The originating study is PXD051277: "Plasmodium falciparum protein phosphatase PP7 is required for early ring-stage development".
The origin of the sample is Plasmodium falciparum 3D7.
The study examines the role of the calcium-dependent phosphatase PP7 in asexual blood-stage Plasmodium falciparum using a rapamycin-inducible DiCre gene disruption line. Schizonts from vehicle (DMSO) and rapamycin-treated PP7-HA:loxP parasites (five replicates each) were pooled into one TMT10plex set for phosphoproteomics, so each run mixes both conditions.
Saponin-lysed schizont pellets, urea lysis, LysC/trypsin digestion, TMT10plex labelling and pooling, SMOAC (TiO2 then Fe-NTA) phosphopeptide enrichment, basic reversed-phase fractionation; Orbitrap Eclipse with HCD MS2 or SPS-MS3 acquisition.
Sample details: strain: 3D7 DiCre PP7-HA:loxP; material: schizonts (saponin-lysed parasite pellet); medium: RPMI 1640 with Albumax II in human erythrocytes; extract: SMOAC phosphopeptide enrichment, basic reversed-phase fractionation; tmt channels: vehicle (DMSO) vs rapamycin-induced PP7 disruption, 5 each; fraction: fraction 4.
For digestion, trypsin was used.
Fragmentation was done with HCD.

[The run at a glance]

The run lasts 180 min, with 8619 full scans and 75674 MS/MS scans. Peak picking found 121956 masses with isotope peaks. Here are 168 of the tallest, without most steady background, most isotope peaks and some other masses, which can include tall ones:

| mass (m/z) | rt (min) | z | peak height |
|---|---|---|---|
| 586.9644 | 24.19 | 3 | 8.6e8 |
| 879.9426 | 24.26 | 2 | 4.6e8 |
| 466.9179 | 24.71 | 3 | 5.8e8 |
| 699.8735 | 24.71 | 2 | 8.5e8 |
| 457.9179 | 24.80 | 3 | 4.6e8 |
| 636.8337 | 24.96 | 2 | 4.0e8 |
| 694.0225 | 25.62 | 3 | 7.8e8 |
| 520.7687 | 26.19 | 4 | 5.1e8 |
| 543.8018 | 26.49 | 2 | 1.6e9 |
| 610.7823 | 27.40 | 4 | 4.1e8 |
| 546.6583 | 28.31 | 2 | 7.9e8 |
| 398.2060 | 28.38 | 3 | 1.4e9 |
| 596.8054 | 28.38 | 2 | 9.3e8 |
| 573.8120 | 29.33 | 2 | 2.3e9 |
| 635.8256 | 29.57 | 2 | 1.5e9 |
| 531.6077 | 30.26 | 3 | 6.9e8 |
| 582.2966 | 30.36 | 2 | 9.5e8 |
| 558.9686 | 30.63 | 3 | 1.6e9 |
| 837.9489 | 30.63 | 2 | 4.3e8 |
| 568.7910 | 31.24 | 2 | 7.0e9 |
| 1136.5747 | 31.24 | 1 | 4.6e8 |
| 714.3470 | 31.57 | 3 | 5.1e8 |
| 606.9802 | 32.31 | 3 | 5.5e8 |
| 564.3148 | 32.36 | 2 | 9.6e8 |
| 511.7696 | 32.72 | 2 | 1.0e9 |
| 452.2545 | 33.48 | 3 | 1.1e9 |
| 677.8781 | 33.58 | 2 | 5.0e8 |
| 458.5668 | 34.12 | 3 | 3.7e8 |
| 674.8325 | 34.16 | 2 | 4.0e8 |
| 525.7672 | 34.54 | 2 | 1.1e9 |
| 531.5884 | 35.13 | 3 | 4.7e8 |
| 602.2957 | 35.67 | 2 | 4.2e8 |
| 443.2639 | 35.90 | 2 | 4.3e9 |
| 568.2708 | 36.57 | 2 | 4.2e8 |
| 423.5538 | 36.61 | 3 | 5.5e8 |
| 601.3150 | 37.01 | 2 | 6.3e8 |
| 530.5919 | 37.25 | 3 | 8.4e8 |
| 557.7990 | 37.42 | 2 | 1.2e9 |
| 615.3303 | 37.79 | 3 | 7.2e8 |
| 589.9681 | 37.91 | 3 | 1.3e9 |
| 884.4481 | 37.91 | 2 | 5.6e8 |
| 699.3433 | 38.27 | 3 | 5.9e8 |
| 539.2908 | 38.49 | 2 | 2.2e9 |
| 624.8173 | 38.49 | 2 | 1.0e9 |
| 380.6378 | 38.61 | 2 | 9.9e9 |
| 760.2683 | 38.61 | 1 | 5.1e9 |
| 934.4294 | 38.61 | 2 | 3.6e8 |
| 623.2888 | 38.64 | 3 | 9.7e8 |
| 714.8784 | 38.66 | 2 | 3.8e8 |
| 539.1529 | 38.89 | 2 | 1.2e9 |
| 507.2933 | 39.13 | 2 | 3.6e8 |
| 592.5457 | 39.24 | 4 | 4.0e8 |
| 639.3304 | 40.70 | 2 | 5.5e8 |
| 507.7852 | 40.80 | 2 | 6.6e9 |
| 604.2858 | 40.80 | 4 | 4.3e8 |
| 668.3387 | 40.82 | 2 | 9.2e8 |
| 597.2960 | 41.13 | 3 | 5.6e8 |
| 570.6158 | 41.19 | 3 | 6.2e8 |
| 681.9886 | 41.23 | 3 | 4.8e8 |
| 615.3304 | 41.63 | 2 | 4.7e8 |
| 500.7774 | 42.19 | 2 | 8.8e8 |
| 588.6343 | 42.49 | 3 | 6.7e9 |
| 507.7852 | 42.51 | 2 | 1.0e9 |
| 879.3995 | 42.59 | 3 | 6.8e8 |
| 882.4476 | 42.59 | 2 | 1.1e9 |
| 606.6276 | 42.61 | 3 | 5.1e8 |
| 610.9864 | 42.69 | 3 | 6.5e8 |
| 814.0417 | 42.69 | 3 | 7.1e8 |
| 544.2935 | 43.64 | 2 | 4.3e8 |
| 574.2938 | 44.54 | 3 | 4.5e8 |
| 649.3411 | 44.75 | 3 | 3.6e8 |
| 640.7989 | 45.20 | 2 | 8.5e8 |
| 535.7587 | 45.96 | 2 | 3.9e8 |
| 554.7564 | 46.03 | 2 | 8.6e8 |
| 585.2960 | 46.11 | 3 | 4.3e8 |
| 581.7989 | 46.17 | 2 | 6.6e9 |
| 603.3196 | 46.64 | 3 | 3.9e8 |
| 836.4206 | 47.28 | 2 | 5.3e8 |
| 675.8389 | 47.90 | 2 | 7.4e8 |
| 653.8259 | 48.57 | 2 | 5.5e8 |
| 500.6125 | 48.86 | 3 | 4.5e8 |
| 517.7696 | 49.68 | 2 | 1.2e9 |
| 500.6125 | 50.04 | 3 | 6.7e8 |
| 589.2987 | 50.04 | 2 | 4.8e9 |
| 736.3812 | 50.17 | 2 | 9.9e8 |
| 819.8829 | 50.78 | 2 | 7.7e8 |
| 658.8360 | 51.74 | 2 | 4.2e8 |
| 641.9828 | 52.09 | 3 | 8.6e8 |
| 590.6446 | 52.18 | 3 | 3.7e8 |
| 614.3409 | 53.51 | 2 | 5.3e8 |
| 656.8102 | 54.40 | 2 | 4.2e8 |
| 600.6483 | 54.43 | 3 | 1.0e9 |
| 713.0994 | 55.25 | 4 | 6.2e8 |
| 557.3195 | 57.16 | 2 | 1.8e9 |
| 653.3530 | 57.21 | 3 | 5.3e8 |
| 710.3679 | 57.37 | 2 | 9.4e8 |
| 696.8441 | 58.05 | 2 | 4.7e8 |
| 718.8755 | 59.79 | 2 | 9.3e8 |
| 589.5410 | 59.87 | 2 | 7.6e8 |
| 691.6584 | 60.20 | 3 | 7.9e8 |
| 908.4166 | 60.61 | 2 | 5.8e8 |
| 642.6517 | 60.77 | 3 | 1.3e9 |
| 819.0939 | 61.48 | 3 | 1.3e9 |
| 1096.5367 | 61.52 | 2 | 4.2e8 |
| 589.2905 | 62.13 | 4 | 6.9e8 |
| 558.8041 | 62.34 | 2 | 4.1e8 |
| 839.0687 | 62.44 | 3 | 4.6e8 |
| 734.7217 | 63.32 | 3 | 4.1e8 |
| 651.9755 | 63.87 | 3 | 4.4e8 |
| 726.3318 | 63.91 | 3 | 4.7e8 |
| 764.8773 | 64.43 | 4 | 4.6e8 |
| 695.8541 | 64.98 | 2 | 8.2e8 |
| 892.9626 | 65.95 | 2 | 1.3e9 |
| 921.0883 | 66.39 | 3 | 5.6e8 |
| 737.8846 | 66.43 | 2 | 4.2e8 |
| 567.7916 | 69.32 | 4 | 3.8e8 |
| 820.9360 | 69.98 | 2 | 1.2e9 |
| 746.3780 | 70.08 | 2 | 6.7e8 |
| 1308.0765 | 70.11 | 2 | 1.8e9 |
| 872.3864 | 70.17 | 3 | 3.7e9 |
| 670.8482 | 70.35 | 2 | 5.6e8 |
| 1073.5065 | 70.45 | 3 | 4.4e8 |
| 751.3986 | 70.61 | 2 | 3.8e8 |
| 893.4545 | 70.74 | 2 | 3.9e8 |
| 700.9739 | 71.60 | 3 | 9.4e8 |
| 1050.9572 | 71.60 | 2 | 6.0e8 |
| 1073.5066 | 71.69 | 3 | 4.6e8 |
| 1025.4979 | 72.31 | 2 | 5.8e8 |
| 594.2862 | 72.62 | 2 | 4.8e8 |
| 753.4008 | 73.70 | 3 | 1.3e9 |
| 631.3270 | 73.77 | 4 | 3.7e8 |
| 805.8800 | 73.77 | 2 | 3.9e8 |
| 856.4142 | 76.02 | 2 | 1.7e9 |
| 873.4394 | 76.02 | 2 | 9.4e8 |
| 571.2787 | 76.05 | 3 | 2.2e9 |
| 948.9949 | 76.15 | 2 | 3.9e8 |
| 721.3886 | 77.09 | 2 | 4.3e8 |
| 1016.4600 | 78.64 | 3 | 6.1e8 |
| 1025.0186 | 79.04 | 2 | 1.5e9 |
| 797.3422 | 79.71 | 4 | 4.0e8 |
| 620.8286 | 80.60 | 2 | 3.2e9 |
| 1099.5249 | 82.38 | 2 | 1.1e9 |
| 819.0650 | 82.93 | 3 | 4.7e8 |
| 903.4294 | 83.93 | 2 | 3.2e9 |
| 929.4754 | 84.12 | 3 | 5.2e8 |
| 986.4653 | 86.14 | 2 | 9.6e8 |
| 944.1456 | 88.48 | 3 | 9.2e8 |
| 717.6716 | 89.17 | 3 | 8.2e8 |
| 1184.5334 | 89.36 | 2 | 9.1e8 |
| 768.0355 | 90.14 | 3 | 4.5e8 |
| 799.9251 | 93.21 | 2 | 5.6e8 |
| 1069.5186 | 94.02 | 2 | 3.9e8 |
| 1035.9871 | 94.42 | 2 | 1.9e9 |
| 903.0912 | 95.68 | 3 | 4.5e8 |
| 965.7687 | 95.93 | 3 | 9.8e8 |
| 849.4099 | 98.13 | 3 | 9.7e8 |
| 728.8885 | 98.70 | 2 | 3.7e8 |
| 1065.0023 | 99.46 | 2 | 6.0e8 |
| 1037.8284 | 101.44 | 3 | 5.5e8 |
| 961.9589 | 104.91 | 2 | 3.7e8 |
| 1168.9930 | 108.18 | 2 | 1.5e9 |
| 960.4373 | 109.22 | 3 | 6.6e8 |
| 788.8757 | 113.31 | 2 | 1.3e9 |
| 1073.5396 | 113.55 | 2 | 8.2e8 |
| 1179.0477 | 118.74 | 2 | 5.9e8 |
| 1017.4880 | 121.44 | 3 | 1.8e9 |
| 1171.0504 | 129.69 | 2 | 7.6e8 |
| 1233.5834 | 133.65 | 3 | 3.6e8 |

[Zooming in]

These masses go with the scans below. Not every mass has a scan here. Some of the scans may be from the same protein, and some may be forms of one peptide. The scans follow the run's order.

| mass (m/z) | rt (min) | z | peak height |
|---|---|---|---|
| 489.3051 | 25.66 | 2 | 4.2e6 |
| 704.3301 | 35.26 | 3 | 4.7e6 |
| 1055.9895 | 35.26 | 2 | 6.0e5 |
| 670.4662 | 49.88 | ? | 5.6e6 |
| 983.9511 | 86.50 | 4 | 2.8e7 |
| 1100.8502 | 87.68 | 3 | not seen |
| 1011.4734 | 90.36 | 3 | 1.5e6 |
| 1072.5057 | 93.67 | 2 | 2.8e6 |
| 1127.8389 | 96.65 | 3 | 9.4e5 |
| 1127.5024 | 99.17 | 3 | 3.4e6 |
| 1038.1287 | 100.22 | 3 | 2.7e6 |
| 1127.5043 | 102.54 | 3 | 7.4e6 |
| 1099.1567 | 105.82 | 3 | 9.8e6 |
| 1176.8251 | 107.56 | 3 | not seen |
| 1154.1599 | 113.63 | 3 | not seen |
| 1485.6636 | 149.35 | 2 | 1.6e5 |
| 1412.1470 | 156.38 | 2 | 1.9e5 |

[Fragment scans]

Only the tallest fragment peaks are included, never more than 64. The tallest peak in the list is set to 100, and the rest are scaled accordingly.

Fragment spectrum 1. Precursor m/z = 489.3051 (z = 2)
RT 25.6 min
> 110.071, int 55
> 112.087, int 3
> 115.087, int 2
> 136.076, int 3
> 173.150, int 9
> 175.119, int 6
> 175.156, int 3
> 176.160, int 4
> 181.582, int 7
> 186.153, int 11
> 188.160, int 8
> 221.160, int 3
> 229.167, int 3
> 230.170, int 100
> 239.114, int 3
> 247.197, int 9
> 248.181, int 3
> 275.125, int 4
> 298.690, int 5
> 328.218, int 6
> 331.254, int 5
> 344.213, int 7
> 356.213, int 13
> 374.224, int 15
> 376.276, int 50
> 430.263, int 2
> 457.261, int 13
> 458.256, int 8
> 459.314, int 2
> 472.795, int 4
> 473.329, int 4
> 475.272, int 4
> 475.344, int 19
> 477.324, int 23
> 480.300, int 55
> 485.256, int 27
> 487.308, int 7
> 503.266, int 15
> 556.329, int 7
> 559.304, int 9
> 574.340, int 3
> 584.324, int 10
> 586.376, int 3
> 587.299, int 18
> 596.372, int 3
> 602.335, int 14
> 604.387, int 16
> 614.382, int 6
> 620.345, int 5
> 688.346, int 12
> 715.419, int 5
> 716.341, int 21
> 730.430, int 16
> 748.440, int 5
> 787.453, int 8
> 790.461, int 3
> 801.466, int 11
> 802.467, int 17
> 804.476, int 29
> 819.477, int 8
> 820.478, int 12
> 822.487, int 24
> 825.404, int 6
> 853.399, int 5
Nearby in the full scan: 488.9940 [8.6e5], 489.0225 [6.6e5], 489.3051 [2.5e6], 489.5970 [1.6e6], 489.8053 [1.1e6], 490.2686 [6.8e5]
Interpreted peaks: no ion series assigned
Candidates: not identified

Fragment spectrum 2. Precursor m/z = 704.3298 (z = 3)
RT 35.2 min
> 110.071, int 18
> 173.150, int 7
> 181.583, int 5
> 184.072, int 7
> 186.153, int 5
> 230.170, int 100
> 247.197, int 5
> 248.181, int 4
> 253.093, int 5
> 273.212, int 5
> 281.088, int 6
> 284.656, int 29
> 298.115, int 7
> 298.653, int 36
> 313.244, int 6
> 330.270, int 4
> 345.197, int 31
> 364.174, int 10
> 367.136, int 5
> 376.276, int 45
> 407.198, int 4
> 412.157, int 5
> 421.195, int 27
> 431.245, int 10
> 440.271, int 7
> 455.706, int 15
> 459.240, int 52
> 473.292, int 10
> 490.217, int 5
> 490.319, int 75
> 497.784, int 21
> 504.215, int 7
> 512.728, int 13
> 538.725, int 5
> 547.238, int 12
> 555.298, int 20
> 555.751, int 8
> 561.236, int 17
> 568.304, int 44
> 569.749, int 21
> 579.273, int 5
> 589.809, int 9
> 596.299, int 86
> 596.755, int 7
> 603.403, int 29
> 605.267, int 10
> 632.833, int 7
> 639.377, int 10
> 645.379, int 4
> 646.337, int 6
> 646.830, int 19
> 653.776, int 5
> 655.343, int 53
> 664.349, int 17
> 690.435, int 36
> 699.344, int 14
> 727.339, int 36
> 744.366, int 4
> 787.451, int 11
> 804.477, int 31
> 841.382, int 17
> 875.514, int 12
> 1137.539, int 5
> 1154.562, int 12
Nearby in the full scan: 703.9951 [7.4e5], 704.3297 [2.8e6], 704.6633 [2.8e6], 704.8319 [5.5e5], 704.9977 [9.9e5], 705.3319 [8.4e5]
Interpreted peaks: Imm-H at 110.071 | whole tag at 230.170 | b3^2 at 298.653 | b1 at 345.197 | b4^2 at 364.174 | y1 at 376.276 | b5^2 at 421.195 | a2 at 431.245 | b6-98^2 at 455.706 | b2 at 459.240 | y2-17 at 473.292 | y2 at 490.319 | b7-98^2 at 512.728 | a3 at 568.304 | b8-98^2 at 569.749 | b3-17 at 579.273 | b3 at 596.299 | y3 at 603.403 | b9-98^2 at 605.267 | y4 at 690.435 | a4 at 699.344 | b4 at 727.339 | y5-17 at 787.451 | y5 at 804.477 | b5 at 841.382 | y6 at 875.514
Candidates: {"[TMT6plex]-DNHMNS[Phospho]NNANSLNK[TMT6plex]": 0.99}
From: Homologous recombination OB-fold protein OB-fold domain-containing protein (PF3D7_0616600, C6KT07)

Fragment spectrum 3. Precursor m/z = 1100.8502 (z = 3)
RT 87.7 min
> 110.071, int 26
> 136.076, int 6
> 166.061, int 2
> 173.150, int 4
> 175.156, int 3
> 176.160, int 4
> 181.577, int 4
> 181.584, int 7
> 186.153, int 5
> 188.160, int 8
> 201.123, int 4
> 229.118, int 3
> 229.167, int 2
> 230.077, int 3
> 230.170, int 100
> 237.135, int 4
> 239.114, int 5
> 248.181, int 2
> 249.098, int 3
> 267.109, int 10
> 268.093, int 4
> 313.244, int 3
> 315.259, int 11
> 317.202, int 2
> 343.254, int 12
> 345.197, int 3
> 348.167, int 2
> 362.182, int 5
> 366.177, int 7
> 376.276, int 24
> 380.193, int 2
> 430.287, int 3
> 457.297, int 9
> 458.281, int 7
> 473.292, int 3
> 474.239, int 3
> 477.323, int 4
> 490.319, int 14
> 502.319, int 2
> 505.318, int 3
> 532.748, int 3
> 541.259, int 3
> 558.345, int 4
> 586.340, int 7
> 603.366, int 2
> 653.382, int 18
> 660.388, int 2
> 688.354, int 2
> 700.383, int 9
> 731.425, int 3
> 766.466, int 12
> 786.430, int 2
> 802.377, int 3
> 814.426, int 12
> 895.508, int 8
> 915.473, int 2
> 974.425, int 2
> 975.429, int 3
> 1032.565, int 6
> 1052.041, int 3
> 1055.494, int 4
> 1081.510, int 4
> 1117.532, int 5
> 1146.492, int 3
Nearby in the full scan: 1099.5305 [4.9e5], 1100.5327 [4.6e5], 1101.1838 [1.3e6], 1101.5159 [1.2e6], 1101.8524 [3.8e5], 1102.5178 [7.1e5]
Interpreted peaks: Imm-H at 110.071 | Imm-Y at 136.076 | int(DI-28) at 201.123 | int(DI) at 229.118 | int(DN) at 230.077 | whole tag at 230.170 | int(VH) at 237.135 | int(HE-28) at 239.114 | int(HE-18) at 249.098 | int(HE) at 267.109 | a1 at 315.259 | b1 at 343.254 | int(EVH-18) at 348.167 | int(HEI-18) at 362.182 | int(EVH) at 366.177 | y1 at 376.276 | int(HEI) at 380.193 | b2 at 457.297 | y2-17 at 473.292 | y2 at 490.319 | a3 at 558.345 | b3 at 586.340 | y3 at 653.382 | b4 at 700.383 | y4 at 766.466 | a5 at 786.430 | b5 at 814.426 | y5 at 895.508 | b6 at 915.473 | y6 at 1032.565 | b8 at 1117.532
Candidates: {"[TMT6plex]-INENNTSDIES[Phospho]DNGEVEVHEIYNK[TMT6plex]": 0.95}
From: Lysine decarboxylase-like protein, putative (PF3D7_0413700, Q8I1V0)

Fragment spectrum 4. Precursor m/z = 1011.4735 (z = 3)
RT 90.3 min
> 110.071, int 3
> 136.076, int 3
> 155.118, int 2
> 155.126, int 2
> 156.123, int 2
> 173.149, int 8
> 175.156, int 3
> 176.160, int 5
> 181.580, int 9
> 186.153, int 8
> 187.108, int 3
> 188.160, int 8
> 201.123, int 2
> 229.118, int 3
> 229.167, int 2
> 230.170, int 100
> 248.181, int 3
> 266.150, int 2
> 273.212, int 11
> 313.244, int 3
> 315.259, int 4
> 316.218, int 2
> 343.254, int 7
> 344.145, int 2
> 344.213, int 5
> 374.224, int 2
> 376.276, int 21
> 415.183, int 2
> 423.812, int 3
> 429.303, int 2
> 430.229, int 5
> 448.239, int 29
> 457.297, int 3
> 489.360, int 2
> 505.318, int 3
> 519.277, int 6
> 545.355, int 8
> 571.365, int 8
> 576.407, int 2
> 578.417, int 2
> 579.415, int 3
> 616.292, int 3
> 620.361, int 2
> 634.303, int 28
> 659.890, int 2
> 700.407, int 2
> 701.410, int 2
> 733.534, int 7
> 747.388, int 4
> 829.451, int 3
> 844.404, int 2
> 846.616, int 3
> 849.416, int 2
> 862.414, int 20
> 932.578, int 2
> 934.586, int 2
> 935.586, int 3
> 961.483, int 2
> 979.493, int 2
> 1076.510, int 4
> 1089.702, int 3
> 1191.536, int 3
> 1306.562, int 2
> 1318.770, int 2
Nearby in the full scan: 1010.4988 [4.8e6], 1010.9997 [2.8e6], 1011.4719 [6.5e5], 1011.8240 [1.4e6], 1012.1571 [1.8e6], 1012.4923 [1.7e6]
Interpreted peaks: Imm-Y at 136.076 | whole tag at 230.170 | a1 at 315.259 | b1 at 343.254 | y1 at 376.276 | y2 at 505.318 | b3 at 571.365 | b4 at 700.407 | b5 at 829.451
Candidates: {"[TMT6plex]-LLDEEY[Phospho]NK[TMT6plex]DENC[Carbamidomethyl]SSYEEK[TMT6plex]": 0.30, "[TMT6plex]-LLDEEYNK[TMT6plex]DENC[Carbamidomethyl]SS[Phospho]YEEK[TMT6plex]": 0.20, "[TMT6plex]-LLDEEYNK[TMT6plex]DENC[Carbamidomethyl]S[Phospho]SYEEK[TMT6plex]": 0.20, "[TMT6plex]-LLDEEYNK[TMT6plex]DENC[Carbamidomethyl]SSY[Phospho]EEK[TMT6plex]": 0.20}
From: Homologous recombination OB-fold protein OB-fold domain-containing protein (PF3D7_0616600, C6KT07)

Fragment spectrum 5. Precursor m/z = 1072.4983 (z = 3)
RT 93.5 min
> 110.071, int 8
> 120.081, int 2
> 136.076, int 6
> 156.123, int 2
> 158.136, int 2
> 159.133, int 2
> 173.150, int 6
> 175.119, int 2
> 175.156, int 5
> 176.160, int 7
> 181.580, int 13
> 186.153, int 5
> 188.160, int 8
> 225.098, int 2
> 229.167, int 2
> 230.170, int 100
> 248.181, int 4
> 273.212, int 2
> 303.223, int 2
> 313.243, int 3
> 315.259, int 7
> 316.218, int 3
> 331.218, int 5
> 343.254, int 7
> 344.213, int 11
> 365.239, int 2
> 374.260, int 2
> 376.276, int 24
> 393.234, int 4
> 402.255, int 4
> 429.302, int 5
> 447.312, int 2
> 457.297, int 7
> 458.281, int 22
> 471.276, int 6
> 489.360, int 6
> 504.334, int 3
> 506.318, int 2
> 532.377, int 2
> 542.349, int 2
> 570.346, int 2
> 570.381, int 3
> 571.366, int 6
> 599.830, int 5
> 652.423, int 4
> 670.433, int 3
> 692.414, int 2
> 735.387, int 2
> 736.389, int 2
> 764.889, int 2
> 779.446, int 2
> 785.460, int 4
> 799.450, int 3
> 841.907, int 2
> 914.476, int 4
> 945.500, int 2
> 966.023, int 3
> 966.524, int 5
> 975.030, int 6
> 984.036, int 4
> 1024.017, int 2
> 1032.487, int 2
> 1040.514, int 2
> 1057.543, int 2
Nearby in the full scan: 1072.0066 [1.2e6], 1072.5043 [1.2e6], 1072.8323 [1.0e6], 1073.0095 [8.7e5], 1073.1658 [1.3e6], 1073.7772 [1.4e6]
Interpreted peaks: Imm-F at 120.081 | Imm-Y at 136.076 | whole tag at 230.170 | a1 at 315.259 | b1 at 343.254 | y1 at 376.276 | b2 at 458.281 | y2 at 504.334 | b3 at 571.366 | b4-18 at 652.423 | b4 at 670.433 | y4 at 692.414 | y5 at 779.446 | b5 at 785.460
Candidates: {"[TMT6plex]-IDLVDSS[Phospho]DEEFENRYNSNSSTQK[TMT6plex]": 0.25, "[TMT6plex]-IDLVDS[Phospho]SDEEFENRYNSNSSTQK[TMT6plex]": 0.20, "[TMT6plex]-IDLVDSSDEEFENRY[Phospho]NSNSSTQK[TMT6plex]": 0.20, "[TMT6plex]-IDLVDSSDEEFENRYNS[Phospho]NSSTQK[TMT6plex]": 0.20}
From: Plasmodium RESA N-terminal domain-containing protein (PF3D7_1016700, Q8IJN1)

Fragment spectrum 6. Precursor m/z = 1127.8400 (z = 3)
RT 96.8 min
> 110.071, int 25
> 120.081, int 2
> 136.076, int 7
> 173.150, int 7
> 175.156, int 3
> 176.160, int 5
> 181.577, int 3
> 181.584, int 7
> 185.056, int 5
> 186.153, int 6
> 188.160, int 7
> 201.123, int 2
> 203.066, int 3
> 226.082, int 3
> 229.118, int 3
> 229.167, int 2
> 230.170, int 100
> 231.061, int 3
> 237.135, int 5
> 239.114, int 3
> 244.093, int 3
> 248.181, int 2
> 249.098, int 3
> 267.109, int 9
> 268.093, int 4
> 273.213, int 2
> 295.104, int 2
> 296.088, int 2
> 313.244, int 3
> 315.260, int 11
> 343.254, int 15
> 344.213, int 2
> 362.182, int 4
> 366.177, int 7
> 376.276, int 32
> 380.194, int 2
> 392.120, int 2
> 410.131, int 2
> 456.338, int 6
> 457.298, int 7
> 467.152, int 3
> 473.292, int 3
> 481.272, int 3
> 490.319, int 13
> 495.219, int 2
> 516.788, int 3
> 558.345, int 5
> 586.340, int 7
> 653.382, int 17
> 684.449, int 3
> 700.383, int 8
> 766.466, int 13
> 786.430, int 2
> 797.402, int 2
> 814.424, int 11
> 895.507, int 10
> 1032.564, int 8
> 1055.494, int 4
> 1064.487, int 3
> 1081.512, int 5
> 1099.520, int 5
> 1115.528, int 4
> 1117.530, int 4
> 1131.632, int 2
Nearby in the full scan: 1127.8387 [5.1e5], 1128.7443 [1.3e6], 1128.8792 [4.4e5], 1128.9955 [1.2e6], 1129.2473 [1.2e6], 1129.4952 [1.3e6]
Interpreted peaks: Imm-H at 110.071 | Imm-Y at 136.076 | int(DI-28) at 201.123 | int(NE-18) at 226.082 | int(DI) at 229.118 | whole tag at 230.170 | int(VH) at 237.135 | int(HE-28) at 239.114 | int(NE) at 244.093 | int(HE-18) at 249.098 | int(HE) at 267.109 | a1 at 315.260 | b1 at 343.254 | int(HEI-18) at 362.182 | int(EVH) at 366.177 | y1 at 376.276 | int(HEI) at 380.194 | int(IES[Phospho]-18) at 392.120 | int(IES[Phospho]) at 410.131 | b2 at 457.298 | y2-17 at 473.292 | y2 at 490.319 | int(EVHE) at 495.219 | y6^2 at 516.788 | a3 at 558.345 | b3 at 586.340 | y3 at 653.382 | b4 at 700.383 | y4 at 766.466 | a5 at 786.430 | b5-17 at 797.402 | b5 at 814.424 | y5 at 895.507 | y6 at 1032.564 | b8-98 at 1099.520 | y7 at 1131.632
Candidates: {"[TMT6plex]-INENNTS[Phospho]DIES[Phospho]DNGEVEVHEIYNK[TMT6plex] as its M+1 isotope": 0.70, "[TMT6plex]-INENNT[Phospho]SDIES[Phospho]DNGEVEVHEIYNK[TMT6plex] as its M+1 isotope": 0.30}
From: Lysine decarboxylase-like protein, putative (PF3D7_0413700, Q8I1V0)

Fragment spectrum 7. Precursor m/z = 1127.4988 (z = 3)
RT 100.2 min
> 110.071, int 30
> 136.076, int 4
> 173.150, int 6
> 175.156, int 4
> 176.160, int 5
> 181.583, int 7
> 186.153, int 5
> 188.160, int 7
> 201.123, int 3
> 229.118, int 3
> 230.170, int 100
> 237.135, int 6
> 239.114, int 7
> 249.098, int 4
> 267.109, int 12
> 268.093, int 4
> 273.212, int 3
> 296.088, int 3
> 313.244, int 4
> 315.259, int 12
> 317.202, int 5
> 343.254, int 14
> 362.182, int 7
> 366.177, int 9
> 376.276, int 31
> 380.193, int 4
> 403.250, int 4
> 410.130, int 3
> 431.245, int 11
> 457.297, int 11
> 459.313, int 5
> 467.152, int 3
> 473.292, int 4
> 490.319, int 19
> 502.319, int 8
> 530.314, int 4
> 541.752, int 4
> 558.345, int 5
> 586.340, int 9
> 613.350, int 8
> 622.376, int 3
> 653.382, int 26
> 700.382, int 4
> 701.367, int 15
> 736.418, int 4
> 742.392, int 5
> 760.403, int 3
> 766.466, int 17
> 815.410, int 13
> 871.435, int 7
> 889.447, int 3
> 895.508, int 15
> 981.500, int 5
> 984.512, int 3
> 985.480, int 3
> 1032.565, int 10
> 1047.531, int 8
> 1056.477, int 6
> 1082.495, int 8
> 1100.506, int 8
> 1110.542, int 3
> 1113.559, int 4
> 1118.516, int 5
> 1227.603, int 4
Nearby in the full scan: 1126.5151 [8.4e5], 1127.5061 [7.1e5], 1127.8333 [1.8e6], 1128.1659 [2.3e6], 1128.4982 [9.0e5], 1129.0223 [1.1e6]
Interpreted peaks: Imm-H at 110.071 | Imm-Y at 136.076 | whole tag at 230.170 | a1 at 315.259 | b1 at 343.254 | int(HEI-18) at 362.182 | int(EVH) at 366.177 | y1 at 376.276 | int(HEI) at 380.193 | int(IES[Phospho]) at 410.130 | b2 at 457.297 | y2-17 at 473.292 | y2 at 490.319 | a3 at 558.345 | b3 at 586.340 | y3 at 653.382 | b4 at 700.382 | y4 at 766.466 | y5 at 895.508 | y6 at 1032.565
Candidates: {"[TMT6plex]-INENNTS[Phospho]DIES[Phospho]DNGEVEVHEIYNK[TMT6plex]": 0.30, "[TMT6plex]-INENNT[Phospho]S[Phospho]DIESDNGEVEVHEIYNK[TMT6plex]": 0.30, "[TMT6plex]-INENNT[Phospho]SDIES[Phospho]DNGEVEVHEIYNK[TMT6plex]": 0.25}
From: Lysine decarboxylase-like protein, putative (PF3D7_0413700, Q8I1V0)

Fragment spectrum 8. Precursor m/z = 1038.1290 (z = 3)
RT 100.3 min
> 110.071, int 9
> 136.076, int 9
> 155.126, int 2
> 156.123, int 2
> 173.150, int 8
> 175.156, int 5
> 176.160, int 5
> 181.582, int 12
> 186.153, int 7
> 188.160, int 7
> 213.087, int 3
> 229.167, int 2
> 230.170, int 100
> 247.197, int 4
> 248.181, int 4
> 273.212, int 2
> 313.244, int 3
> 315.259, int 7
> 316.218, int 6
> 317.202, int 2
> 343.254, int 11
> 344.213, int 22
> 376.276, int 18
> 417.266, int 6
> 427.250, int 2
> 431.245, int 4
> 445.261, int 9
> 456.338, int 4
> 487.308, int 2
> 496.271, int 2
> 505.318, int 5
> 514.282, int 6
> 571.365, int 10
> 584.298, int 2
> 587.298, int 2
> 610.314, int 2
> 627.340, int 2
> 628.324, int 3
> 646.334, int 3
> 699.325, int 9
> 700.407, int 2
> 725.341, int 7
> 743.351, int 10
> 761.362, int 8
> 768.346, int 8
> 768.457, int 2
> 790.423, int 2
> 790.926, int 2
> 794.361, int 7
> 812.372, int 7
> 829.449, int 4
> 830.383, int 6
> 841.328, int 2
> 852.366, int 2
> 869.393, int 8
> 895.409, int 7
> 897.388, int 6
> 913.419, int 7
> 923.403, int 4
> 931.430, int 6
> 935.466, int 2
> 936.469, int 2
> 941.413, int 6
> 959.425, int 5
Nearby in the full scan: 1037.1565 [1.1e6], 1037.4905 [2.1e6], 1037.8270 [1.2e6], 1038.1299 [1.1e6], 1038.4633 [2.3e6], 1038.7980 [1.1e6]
Interpreted peaks: Imm-Y at 136.076 | whole tag at 230.170 | a1 at 315.259 | b1 at 343.254 | y1 at 376.276 | b2 at 456.338 | y2-18 at 487.308 | y2 at 505.318 | b3 at 571.365 | b4 at 700.407 | b5 at 829.449
Candidates: {"[TMT6plex]-LLDEEYNK[TMT6plex]DENC[Carbamidomethyl]S[Phospho]S[Phospho]YEEK[TMT6plex]": 0.20, "[TMT6plex]-LLDEEY[Phospho]NK[TMT6plex]DENC[Carbamidomethyl]S[Phospho]SYEEK[TMT6plex]": 0.15, "[TMT6plex]-LLDEEY[Phospho]NK[TMT6plex]DENC[Carbamidomethyl]SS[Phospho]YEEK[TMT6plex]": 0.15, "[TMT6plex]-LLDEEYNK[TMT6plex]DENC[Carbamidomethyl]SS[Phospho]Y[Phospho]EEK[TMT6plex]": 0.10}
From: Homologous recombination OB-fold protein OB-fold domain-containing protein (PF3D7_0616600, C6KT07), if the peptide is right

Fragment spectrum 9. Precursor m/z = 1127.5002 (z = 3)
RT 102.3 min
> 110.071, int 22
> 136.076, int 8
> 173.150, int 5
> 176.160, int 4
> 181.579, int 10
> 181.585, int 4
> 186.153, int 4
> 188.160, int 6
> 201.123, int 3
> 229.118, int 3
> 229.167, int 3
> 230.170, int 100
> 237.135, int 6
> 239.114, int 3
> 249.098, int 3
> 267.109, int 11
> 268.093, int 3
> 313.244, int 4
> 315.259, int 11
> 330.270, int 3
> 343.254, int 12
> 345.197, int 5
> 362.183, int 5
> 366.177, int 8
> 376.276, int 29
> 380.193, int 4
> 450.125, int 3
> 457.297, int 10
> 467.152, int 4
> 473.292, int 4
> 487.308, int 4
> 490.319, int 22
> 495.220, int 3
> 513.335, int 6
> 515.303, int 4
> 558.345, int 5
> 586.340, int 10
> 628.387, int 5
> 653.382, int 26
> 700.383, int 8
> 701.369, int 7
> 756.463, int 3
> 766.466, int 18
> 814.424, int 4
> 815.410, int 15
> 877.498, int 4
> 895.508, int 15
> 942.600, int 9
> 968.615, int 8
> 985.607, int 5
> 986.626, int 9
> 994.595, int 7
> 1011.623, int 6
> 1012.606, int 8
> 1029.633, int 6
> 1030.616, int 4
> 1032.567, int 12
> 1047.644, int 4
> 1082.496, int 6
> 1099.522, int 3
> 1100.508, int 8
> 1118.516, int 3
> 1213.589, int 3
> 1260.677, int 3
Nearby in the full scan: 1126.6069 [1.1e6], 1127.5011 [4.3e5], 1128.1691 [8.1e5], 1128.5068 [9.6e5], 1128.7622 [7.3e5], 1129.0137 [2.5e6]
Against scan 3, the neutral mass is about 79.95 Da heavier. The peaks in common include that scan's b4, b5, y1, y2, y3, y4, y5 and y6.
Interpreted peaks: Imm-H at 110.071 | Imm-Y at 136.076 | int(DI-28) at 201.123 | int(DI) at 229.118 | whole tag at 230.170 | int(VH) at 237.135 | int(HE-28) at 239.114 | int(HE-18) at 249.098 | int(HE) at 267.109 | a1 at 315.259 | b1 at 343.254 | int(HEI-18) at 362.183 | int(EVH) at 366.177 | y1 at 376.276 | int(HEI) at 380.193 | b2 at 457.297 | y2-17 at 473.292 | y2 at 490.319 | int(EVHE) at 495.220 | a3 at 558.345 | b3 at 586.340 | y3 at 653.382 | b4 at 700.383 | y4 at 766.466 | b5 at 814.424 | y5-18 at 877.498 | y5 at 895.508 | y6 at 1032.567 | b8-98 at 1099.522 | y8 at 1260.677
Candidates: {"[TMT6plex]-INENNTS[Phospho]DIES[Phospho]DNGEVEVHEIYNK[TMT6plex]": 0.65, "[TMT6plex]-INENNT[Phospho]SDIES[Phospho]DNGEVEVHEIYNK[TMT6plex]": 0.30}
From: Lysine decarboxylase-like protein, putative (PF3D7_0413700, Q8I1V0)

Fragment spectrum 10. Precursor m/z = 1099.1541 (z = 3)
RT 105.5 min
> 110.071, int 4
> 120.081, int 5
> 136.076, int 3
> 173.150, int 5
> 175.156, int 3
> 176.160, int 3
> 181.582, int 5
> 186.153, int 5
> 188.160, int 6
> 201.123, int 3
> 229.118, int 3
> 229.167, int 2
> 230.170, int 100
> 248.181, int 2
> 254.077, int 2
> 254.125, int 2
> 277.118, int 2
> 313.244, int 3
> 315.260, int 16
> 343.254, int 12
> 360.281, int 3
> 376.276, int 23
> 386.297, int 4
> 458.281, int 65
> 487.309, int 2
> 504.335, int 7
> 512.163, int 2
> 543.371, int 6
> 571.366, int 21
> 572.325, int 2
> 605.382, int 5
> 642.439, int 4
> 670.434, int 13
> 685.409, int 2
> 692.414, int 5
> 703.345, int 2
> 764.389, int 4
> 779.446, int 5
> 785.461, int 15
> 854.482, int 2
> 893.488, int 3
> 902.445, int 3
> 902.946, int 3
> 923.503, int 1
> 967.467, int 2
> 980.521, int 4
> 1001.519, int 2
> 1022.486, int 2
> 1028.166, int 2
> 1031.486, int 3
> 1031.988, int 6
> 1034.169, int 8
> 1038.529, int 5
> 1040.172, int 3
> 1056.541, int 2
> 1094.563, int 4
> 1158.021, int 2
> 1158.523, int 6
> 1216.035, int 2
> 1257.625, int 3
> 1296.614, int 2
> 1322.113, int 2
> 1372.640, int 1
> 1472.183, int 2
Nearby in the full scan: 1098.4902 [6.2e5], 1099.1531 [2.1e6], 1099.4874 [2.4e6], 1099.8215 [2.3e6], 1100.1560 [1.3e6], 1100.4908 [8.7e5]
Interpreted peaks: Imm-F at 120.081 | Imm-Y at 136.076 | int(DL-28) at 201.123 | int(DL) at 229.118 | whole tag at 230.170 | int(EF) at 277.118 | a1 at 315.260 | b1 at 343.254 | y1 at 376.276 | b2 at 458.281 | y2-17 at 487.309 | y2 at 504.335 | a3 at 543.371 | b3 at 571.366 | y3 at 605.382 | a4 at 642.439 | b4 at 670.434 | y4 at 692.414 | y11^2 at 764.389 | y5 at 779.446 | b5 at 785.461 | b6-98 at 854.482 | y6 at 893.488 | y13^2 at 902.445 | y13^2 iso1 at 902.946 | y7 at 980.521 | y15-18^2 at 1022.486 | y15^2 at 1031.486 | y15^2 iso1 at 1031.988 | y8 at 1094.563 | y9 at 1257.625
Candidates: {"[TMT6plex]-IDLVDS[Phospho]S[Phospho]DEEFENRYNSNSSTQK[TMT6plex]": 0.98}
From: Plasmodium RESA N-terminal domain-containing protein (PF3D7_1016700, Q8IJN1)

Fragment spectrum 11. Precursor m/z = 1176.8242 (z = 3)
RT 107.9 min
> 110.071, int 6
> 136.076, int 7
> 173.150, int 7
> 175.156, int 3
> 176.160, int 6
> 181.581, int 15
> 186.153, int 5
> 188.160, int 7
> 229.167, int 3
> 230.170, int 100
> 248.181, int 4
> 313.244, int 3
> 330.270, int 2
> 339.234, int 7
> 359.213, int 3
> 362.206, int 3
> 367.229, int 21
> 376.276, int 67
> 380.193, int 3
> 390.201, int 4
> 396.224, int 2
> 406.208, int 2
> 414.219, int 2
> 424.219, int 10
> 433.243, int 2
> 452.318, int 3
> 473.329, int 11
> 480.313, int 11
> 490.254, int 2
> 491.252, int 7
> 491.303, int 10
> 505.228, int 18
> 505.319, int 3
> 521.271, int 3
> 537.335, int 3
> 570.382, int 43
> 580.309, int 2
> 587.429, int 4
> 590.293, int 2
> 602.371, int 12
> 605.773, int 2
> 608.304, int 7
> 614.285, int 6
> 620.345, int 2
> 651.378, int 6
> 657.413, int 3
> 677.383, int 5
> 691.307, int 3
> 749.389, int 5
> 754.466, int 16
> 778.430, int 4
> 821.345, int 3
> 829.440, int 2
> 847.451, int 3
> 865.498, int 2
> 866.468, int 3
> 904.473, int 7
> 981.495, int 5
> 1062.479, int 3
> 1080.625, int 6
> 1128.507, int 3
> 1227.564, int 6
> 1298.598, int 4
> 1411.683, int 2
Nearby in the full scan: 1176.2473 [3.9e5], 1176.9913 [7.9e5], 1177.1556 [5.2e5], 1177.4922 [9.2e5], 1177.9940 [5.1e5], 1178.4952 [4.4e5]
Interpreted peaks: no ion series assigned
Candidates: unassigned

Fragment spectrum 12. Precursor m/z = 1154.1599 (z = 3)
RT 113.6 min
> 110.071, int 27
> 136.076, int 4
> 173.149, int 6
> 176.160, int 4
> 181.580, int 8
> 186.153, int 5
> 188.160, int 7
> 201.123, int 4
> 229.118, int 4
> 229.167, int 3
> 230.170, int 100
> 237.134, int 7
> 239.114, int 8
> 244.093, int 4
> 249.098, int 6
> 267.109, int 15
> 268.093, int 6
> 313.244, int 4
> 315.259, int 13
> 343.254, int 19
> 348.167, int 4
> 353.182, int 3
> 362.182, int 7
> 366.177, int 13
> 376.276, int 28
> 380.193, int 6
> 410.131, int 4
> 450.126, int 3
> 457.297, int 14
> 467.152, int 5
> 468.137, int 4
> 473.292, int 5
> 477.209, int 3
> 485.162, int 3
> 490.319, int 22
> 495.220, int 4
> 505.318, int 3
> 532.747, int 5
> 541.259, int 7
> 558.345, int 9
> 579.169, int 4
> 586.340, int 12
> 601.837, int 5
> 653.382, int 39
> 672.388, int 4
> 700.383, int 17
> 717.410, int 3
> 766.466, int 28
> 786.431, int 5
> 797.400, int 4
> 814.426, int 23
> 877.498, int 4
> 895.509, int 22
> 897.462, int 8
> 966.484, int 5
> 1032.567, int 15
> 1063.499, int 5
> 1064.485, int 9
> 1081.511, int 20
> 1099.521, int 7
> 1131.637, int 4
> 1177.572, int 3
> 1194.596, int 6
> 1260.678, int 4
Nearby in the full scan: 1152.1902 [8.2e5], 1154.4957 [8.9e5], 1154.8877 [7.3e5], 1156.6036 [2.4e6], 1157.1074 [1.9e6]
Interpreted peaks: Imm-H at 110.071 | Imm-Y at 136.076 | int(DI-28) at 201.123 | int(DI) at 229.118 | whole tag at 230.170 | int(VH) at 237.134 | int(HE-28) at 239.114 | int(NE) at 244.093 | int(HE-18) at 249.098 | int(HE) at 267.109 | a1 at 315.259 | b1 at 343.254 | int(EVH-18) at 348.167 | int(HEI-18) at 362.182 | int(EVH) at 366.177 | y1 at 376.276 | int(HEI) at 380.193 | int(IES[Phospho]) at 410.131 | b2 at 457.297 | y2-17 at 473.292 | y2 at 490.319 | int(EVHE) at 495.220 | a3 at 558.345 | b3 at 586.340 | y3 at 653.382 | a4 at 672.388 | b4 at 700.383 | y4 at 766.466 | a5 at 786.431 | b5-17 at 797.400 | b5 at 814.426 | y5-18 at 877.498 | y5 at 895.509 | b6-98 at 897.462 | y6 at 1032.567 | y7 at 1131.637 | y8 at 1260.678
Candidates: {"[TMT6plex]-INENNT[Phospho]S[Phospho]DIES[Phospho]DNGEVEVHEIYNK[TMT6plex]": 0.35}
From: Lysine decarboxylase-like protein, putative (PF3D7_0413700, Q8I1V0), if the peptide is right

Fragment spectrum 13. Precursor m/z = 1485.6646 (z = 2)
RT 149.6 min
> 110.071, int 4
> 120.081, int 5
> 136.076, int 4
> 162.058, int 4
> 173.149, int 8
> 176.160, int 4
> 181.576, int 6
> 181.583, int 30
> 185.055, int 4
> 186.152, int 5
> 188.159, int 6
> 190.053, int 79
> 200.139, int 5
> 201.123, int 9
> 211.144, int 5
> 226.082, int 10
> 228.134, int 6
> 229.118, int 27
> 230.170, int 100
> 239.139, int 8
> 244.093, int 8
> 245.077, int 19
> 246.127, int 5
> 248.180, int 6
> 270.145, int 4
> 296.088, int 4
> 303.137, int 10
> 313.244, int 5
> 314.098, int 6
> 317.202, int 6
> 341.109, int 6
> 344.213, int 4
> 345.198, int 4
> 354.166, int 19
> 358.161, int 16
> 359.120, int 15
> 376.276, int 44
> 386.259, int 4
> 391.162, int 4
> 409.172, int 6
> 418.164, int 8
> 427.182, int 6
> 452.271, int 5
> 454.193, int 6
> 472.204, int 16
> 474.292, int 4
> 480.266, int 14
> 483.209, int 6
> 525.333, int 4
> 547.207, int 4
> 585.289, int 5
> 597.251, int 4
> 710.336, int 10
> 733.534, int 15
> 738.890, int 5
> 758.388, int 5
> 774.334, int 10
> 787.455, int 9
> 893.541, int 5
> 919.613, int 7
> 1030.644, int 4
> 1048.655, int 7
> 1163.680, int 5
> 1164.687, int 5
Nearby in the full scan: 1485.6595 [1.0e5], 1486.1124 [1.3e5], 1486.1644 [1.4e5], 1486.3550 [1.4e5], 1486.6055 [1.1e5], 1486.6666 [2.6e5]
Interpreted peaks: Imm-F at 120.081 | a1 at 162.058 | b1 at 190.053 | whole tag at 230.170 | b2-64 at 239.139 | b2 at 303.137 | int(DEN-18) at 341.109 | b3-64 at 354.166 | int(LDE) at 358.161 | int(DEN) at 359.120 | y1 at 376.276 | b3 at 418.164 | int(LDEN) at 472.204 | b4-64 at 483.209 | b4 at 547.207 | b5-64 at 597.251 | b6-64 at 710.336 | y2 at 733.534 | b6 at 774.334 | y3 at 919.613 | y4-18 at 1030.644 | y4 at 1048.655 | y5 at 1163.680 | y5 iso1 at 1164.687
Candidates: {"[Acetyl]-M[Oxidation]LDENLSC[Carbamidomethyl]LFDES[Phospho]DDEWK[TMT6plex]K[TMT6plex]": 0.95}
From: Homologous recombination OB-fold protein OB-fold domain-containing protein (PF3D7_0616600, C6KT07)

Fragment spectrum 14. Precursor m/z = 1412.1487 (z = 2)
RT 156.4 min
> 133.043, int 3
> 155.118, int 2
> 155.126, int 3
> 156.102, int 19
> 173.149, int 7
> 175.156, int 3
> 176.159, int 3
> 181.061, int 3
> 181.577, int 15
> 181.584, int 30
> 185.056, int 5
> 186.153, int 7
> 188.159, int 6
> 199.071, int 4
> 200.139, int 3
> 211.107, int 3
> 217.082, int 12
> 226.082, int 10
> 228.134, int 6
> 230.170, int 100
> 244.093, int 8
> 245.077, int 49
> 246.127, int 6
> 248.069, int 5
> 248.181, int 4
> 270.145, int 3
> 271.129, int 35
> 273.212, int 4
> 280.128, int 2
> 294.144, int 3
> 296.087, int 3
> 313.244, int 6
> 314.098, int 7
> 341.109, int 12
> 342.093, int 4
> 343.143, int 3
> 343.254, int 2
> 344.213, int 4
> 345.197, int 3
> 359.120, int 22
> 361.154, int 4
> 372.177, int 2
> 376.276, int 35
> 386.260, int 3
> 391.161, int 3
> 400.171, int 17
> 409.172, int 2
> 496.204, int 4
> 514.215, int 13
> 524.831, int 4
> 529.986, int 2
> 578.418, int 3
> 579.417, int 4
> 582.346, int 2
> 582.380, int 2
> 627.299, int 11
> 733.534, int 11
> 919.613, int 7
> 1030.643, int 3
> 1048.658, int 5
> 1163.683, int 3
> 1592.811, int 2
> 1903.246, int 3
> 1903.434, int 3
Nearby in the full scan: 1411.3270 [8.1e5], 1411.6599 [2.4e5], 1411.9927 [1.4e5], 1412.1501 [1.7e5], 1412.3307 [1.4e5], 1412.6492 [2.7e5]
Compared with scan 13, this peptide measures about 147.03 Da lighter. Recurring here: that scan's y1, y2, y3, y4 and y5. Shifted by that mass: that scan's b2 to 156.102 (b1 here), b3 to 271.129 (b2 here), b4 to 400.171 (b3 here), b6 to 627.299 (b5 here).
Interpreted peaks: Imm-C(cam) at 133.043 | b1 at 156.102 | whole tag at 230.170 | b2 at 271.129 | int(DEN-18) at 341.109 | int(LSC[Carbamidomethyl]-18) at 343.143 | int(DEN) at 359.120 | int(LSC[Carbamidomethyl]) at 361.154 | a3 at 372.177 | y1 at 376.276 | b3 at 400.171 | b4-18 at 496.204 | b4 at 514.215 | b5 at 627.299 | y2 at 733.534 | y3 at 919.613 | y4-18 at 1030.643 | y4 at 1048.658 | y5 at 1163.683
Candidates: {"[Acetyl]-LDENLSC[Carbamidomethyl]LFDES[Phospho]DDEWK[TMT6plex]K[TMT6plex]": 0.80, "[Acetyl]-LDENLS[Phospho]C[Carbamidomethyl]LFDESDDEWK[TMT6plex]K[TMT6plex]": 0.20}
From: Homologous recombination OB-fold protein OB-fold domain-containing protein (PF3D7_0616600, C6KT07)

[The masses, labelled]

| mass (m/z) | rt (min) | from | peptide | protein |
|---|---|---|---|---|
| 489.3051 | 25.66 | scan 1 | not assigned | - |
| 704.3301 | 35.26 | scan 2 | [TMT6plex]-DNHMNS[Phospho]NNANSLNK[TMT6plex] | Homologous recombination OB-fold protein OB-fold domain-containing protein (C6KT07) |
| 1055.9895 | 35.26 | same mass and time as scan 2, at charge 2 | [TMT6plex]-DNHMNS[Phospho]NNANSLNK[TMT6plex] | Homologous recombination OB-fold protein OB-fold domain-containing protein (C6KT07) |
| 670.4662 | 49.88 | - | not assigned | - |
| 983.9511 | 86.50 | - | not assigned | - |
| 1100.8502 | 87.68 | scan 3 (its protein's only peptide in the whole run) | [TMT6plex]-INENNTSDIES[Phospho]DNGEVEVHEIYNK[TMT6plex] | Lysine decarboxylase-like protein, putative (Q8I1V0) (rests on one peptide) |
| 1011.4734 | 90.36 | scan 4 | [TMT6plex]-LLDEEY[Phospho]NK[TMT6plex]DENC[Carbamidomethyl]SSYEEK[TMT6plex] (site uncertain) | Homologous recombination OB-fold protein OB-fold domain-containing protein (C6KT07) |
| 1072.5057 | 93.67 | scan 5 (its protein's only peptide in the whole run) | [TMT6plex]-IDLVDSS[Phospho]DEEFENRYNSNSSTQK[TMT6plex] (site uncertain) | Plasmodium RESA N-terminal domain-containing protein (Q8IJN1) (rests on one peptide) |
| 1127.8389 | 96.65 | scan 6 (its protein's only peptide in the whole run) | [TMT6plex]-INENNTS[Phospho]DIES[Phospho]DNGEVEVHEIYNK[TMT6plex] as its M+1 isotope (site uncertain) | Lysine decarboxylase-like protein, putative (Q8I1V0) (rests on one peptide) |
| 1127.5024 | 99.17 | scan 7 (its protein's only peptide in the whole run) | [TMT6plex]-INENNTS[Phospho]DIES[Phospho]DNGEVEVHEIYNK[TMT6plex] (site uncertain) | Lysine decarboxylase-like protein, putative (Q8I1V0) (rests on one peptide) |
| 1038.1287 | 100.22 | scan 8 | [TMT6plex]-LLDEEYNK[TMT6plex]DENC[Carbamidomethyl]S[Phospho]S[Phospho]YEEK[TMT6plex] (only a guess) | Homologous recombination OB-fold protein OB-fold domain-containing protein (C6KT07), if the peptide is right |
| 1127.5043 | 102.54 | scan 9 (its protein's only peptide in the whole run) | [TMT6plex]-INENNTS[Phospho]DIES[Phospho]DNGEVEVHEIYNK[TMT6plex] (site uncertain) | Lysine decarboxylase-like protein, putative (Q8I1V0) (rests on one peptide) |
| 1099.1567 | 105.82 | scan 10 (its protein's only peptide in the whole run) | [TMT6plex]-IDLVDS[Phospho]S[Phospho]DEEFENRYNSNSSTQK[TMT6plex] | Plasmodium RESA N-terminal domain-containing protein (Q8IJN1) (rests on one peptide) |
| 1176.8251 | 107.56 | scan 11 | not assigned | - |
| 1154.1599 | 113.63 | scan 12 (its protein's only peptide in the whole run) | [TMT6plex]-INENNT[Phospho]S[Phospho]DIES[Phospho]DNGEVEVHEIYNK[TMT6plex] (only a guess) | Lysine decarboxylase-like protein, putative (Q8I1V0), if the peptide is right (rests on one peptide) |
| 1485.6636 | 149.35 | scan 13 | [Acetyl]-M[Oxidation]LDENLSC[Carbamidomethyl]LFDES[Phospho]DDEWK[TMT6plex]K[TMT6plex] | Homologous recombination OB-fold protein OB-fold domain-containing protein (C6KT07) |
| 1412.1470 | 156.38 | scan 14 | [Acetyl]-LDENLSC[Carbamidomethyl]LFDES[Phospho]DDEWK[TMT6plex]K[TMT6plex] (site uncertain) | Homologous recombination OB-fold protein OB-fold domain-containing protein (C6KT07) |

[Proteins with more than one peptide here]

- Scans 2, 4, 13 and 14: 4 peptides of Homologous recombination OB-fold protein OB-fold domain-containing protein (PF3D7_0616600, C6KT07). These scans cover residues 1-19, 154-171 and 268-281 of its 625 residues. Scan 8 may belong here too.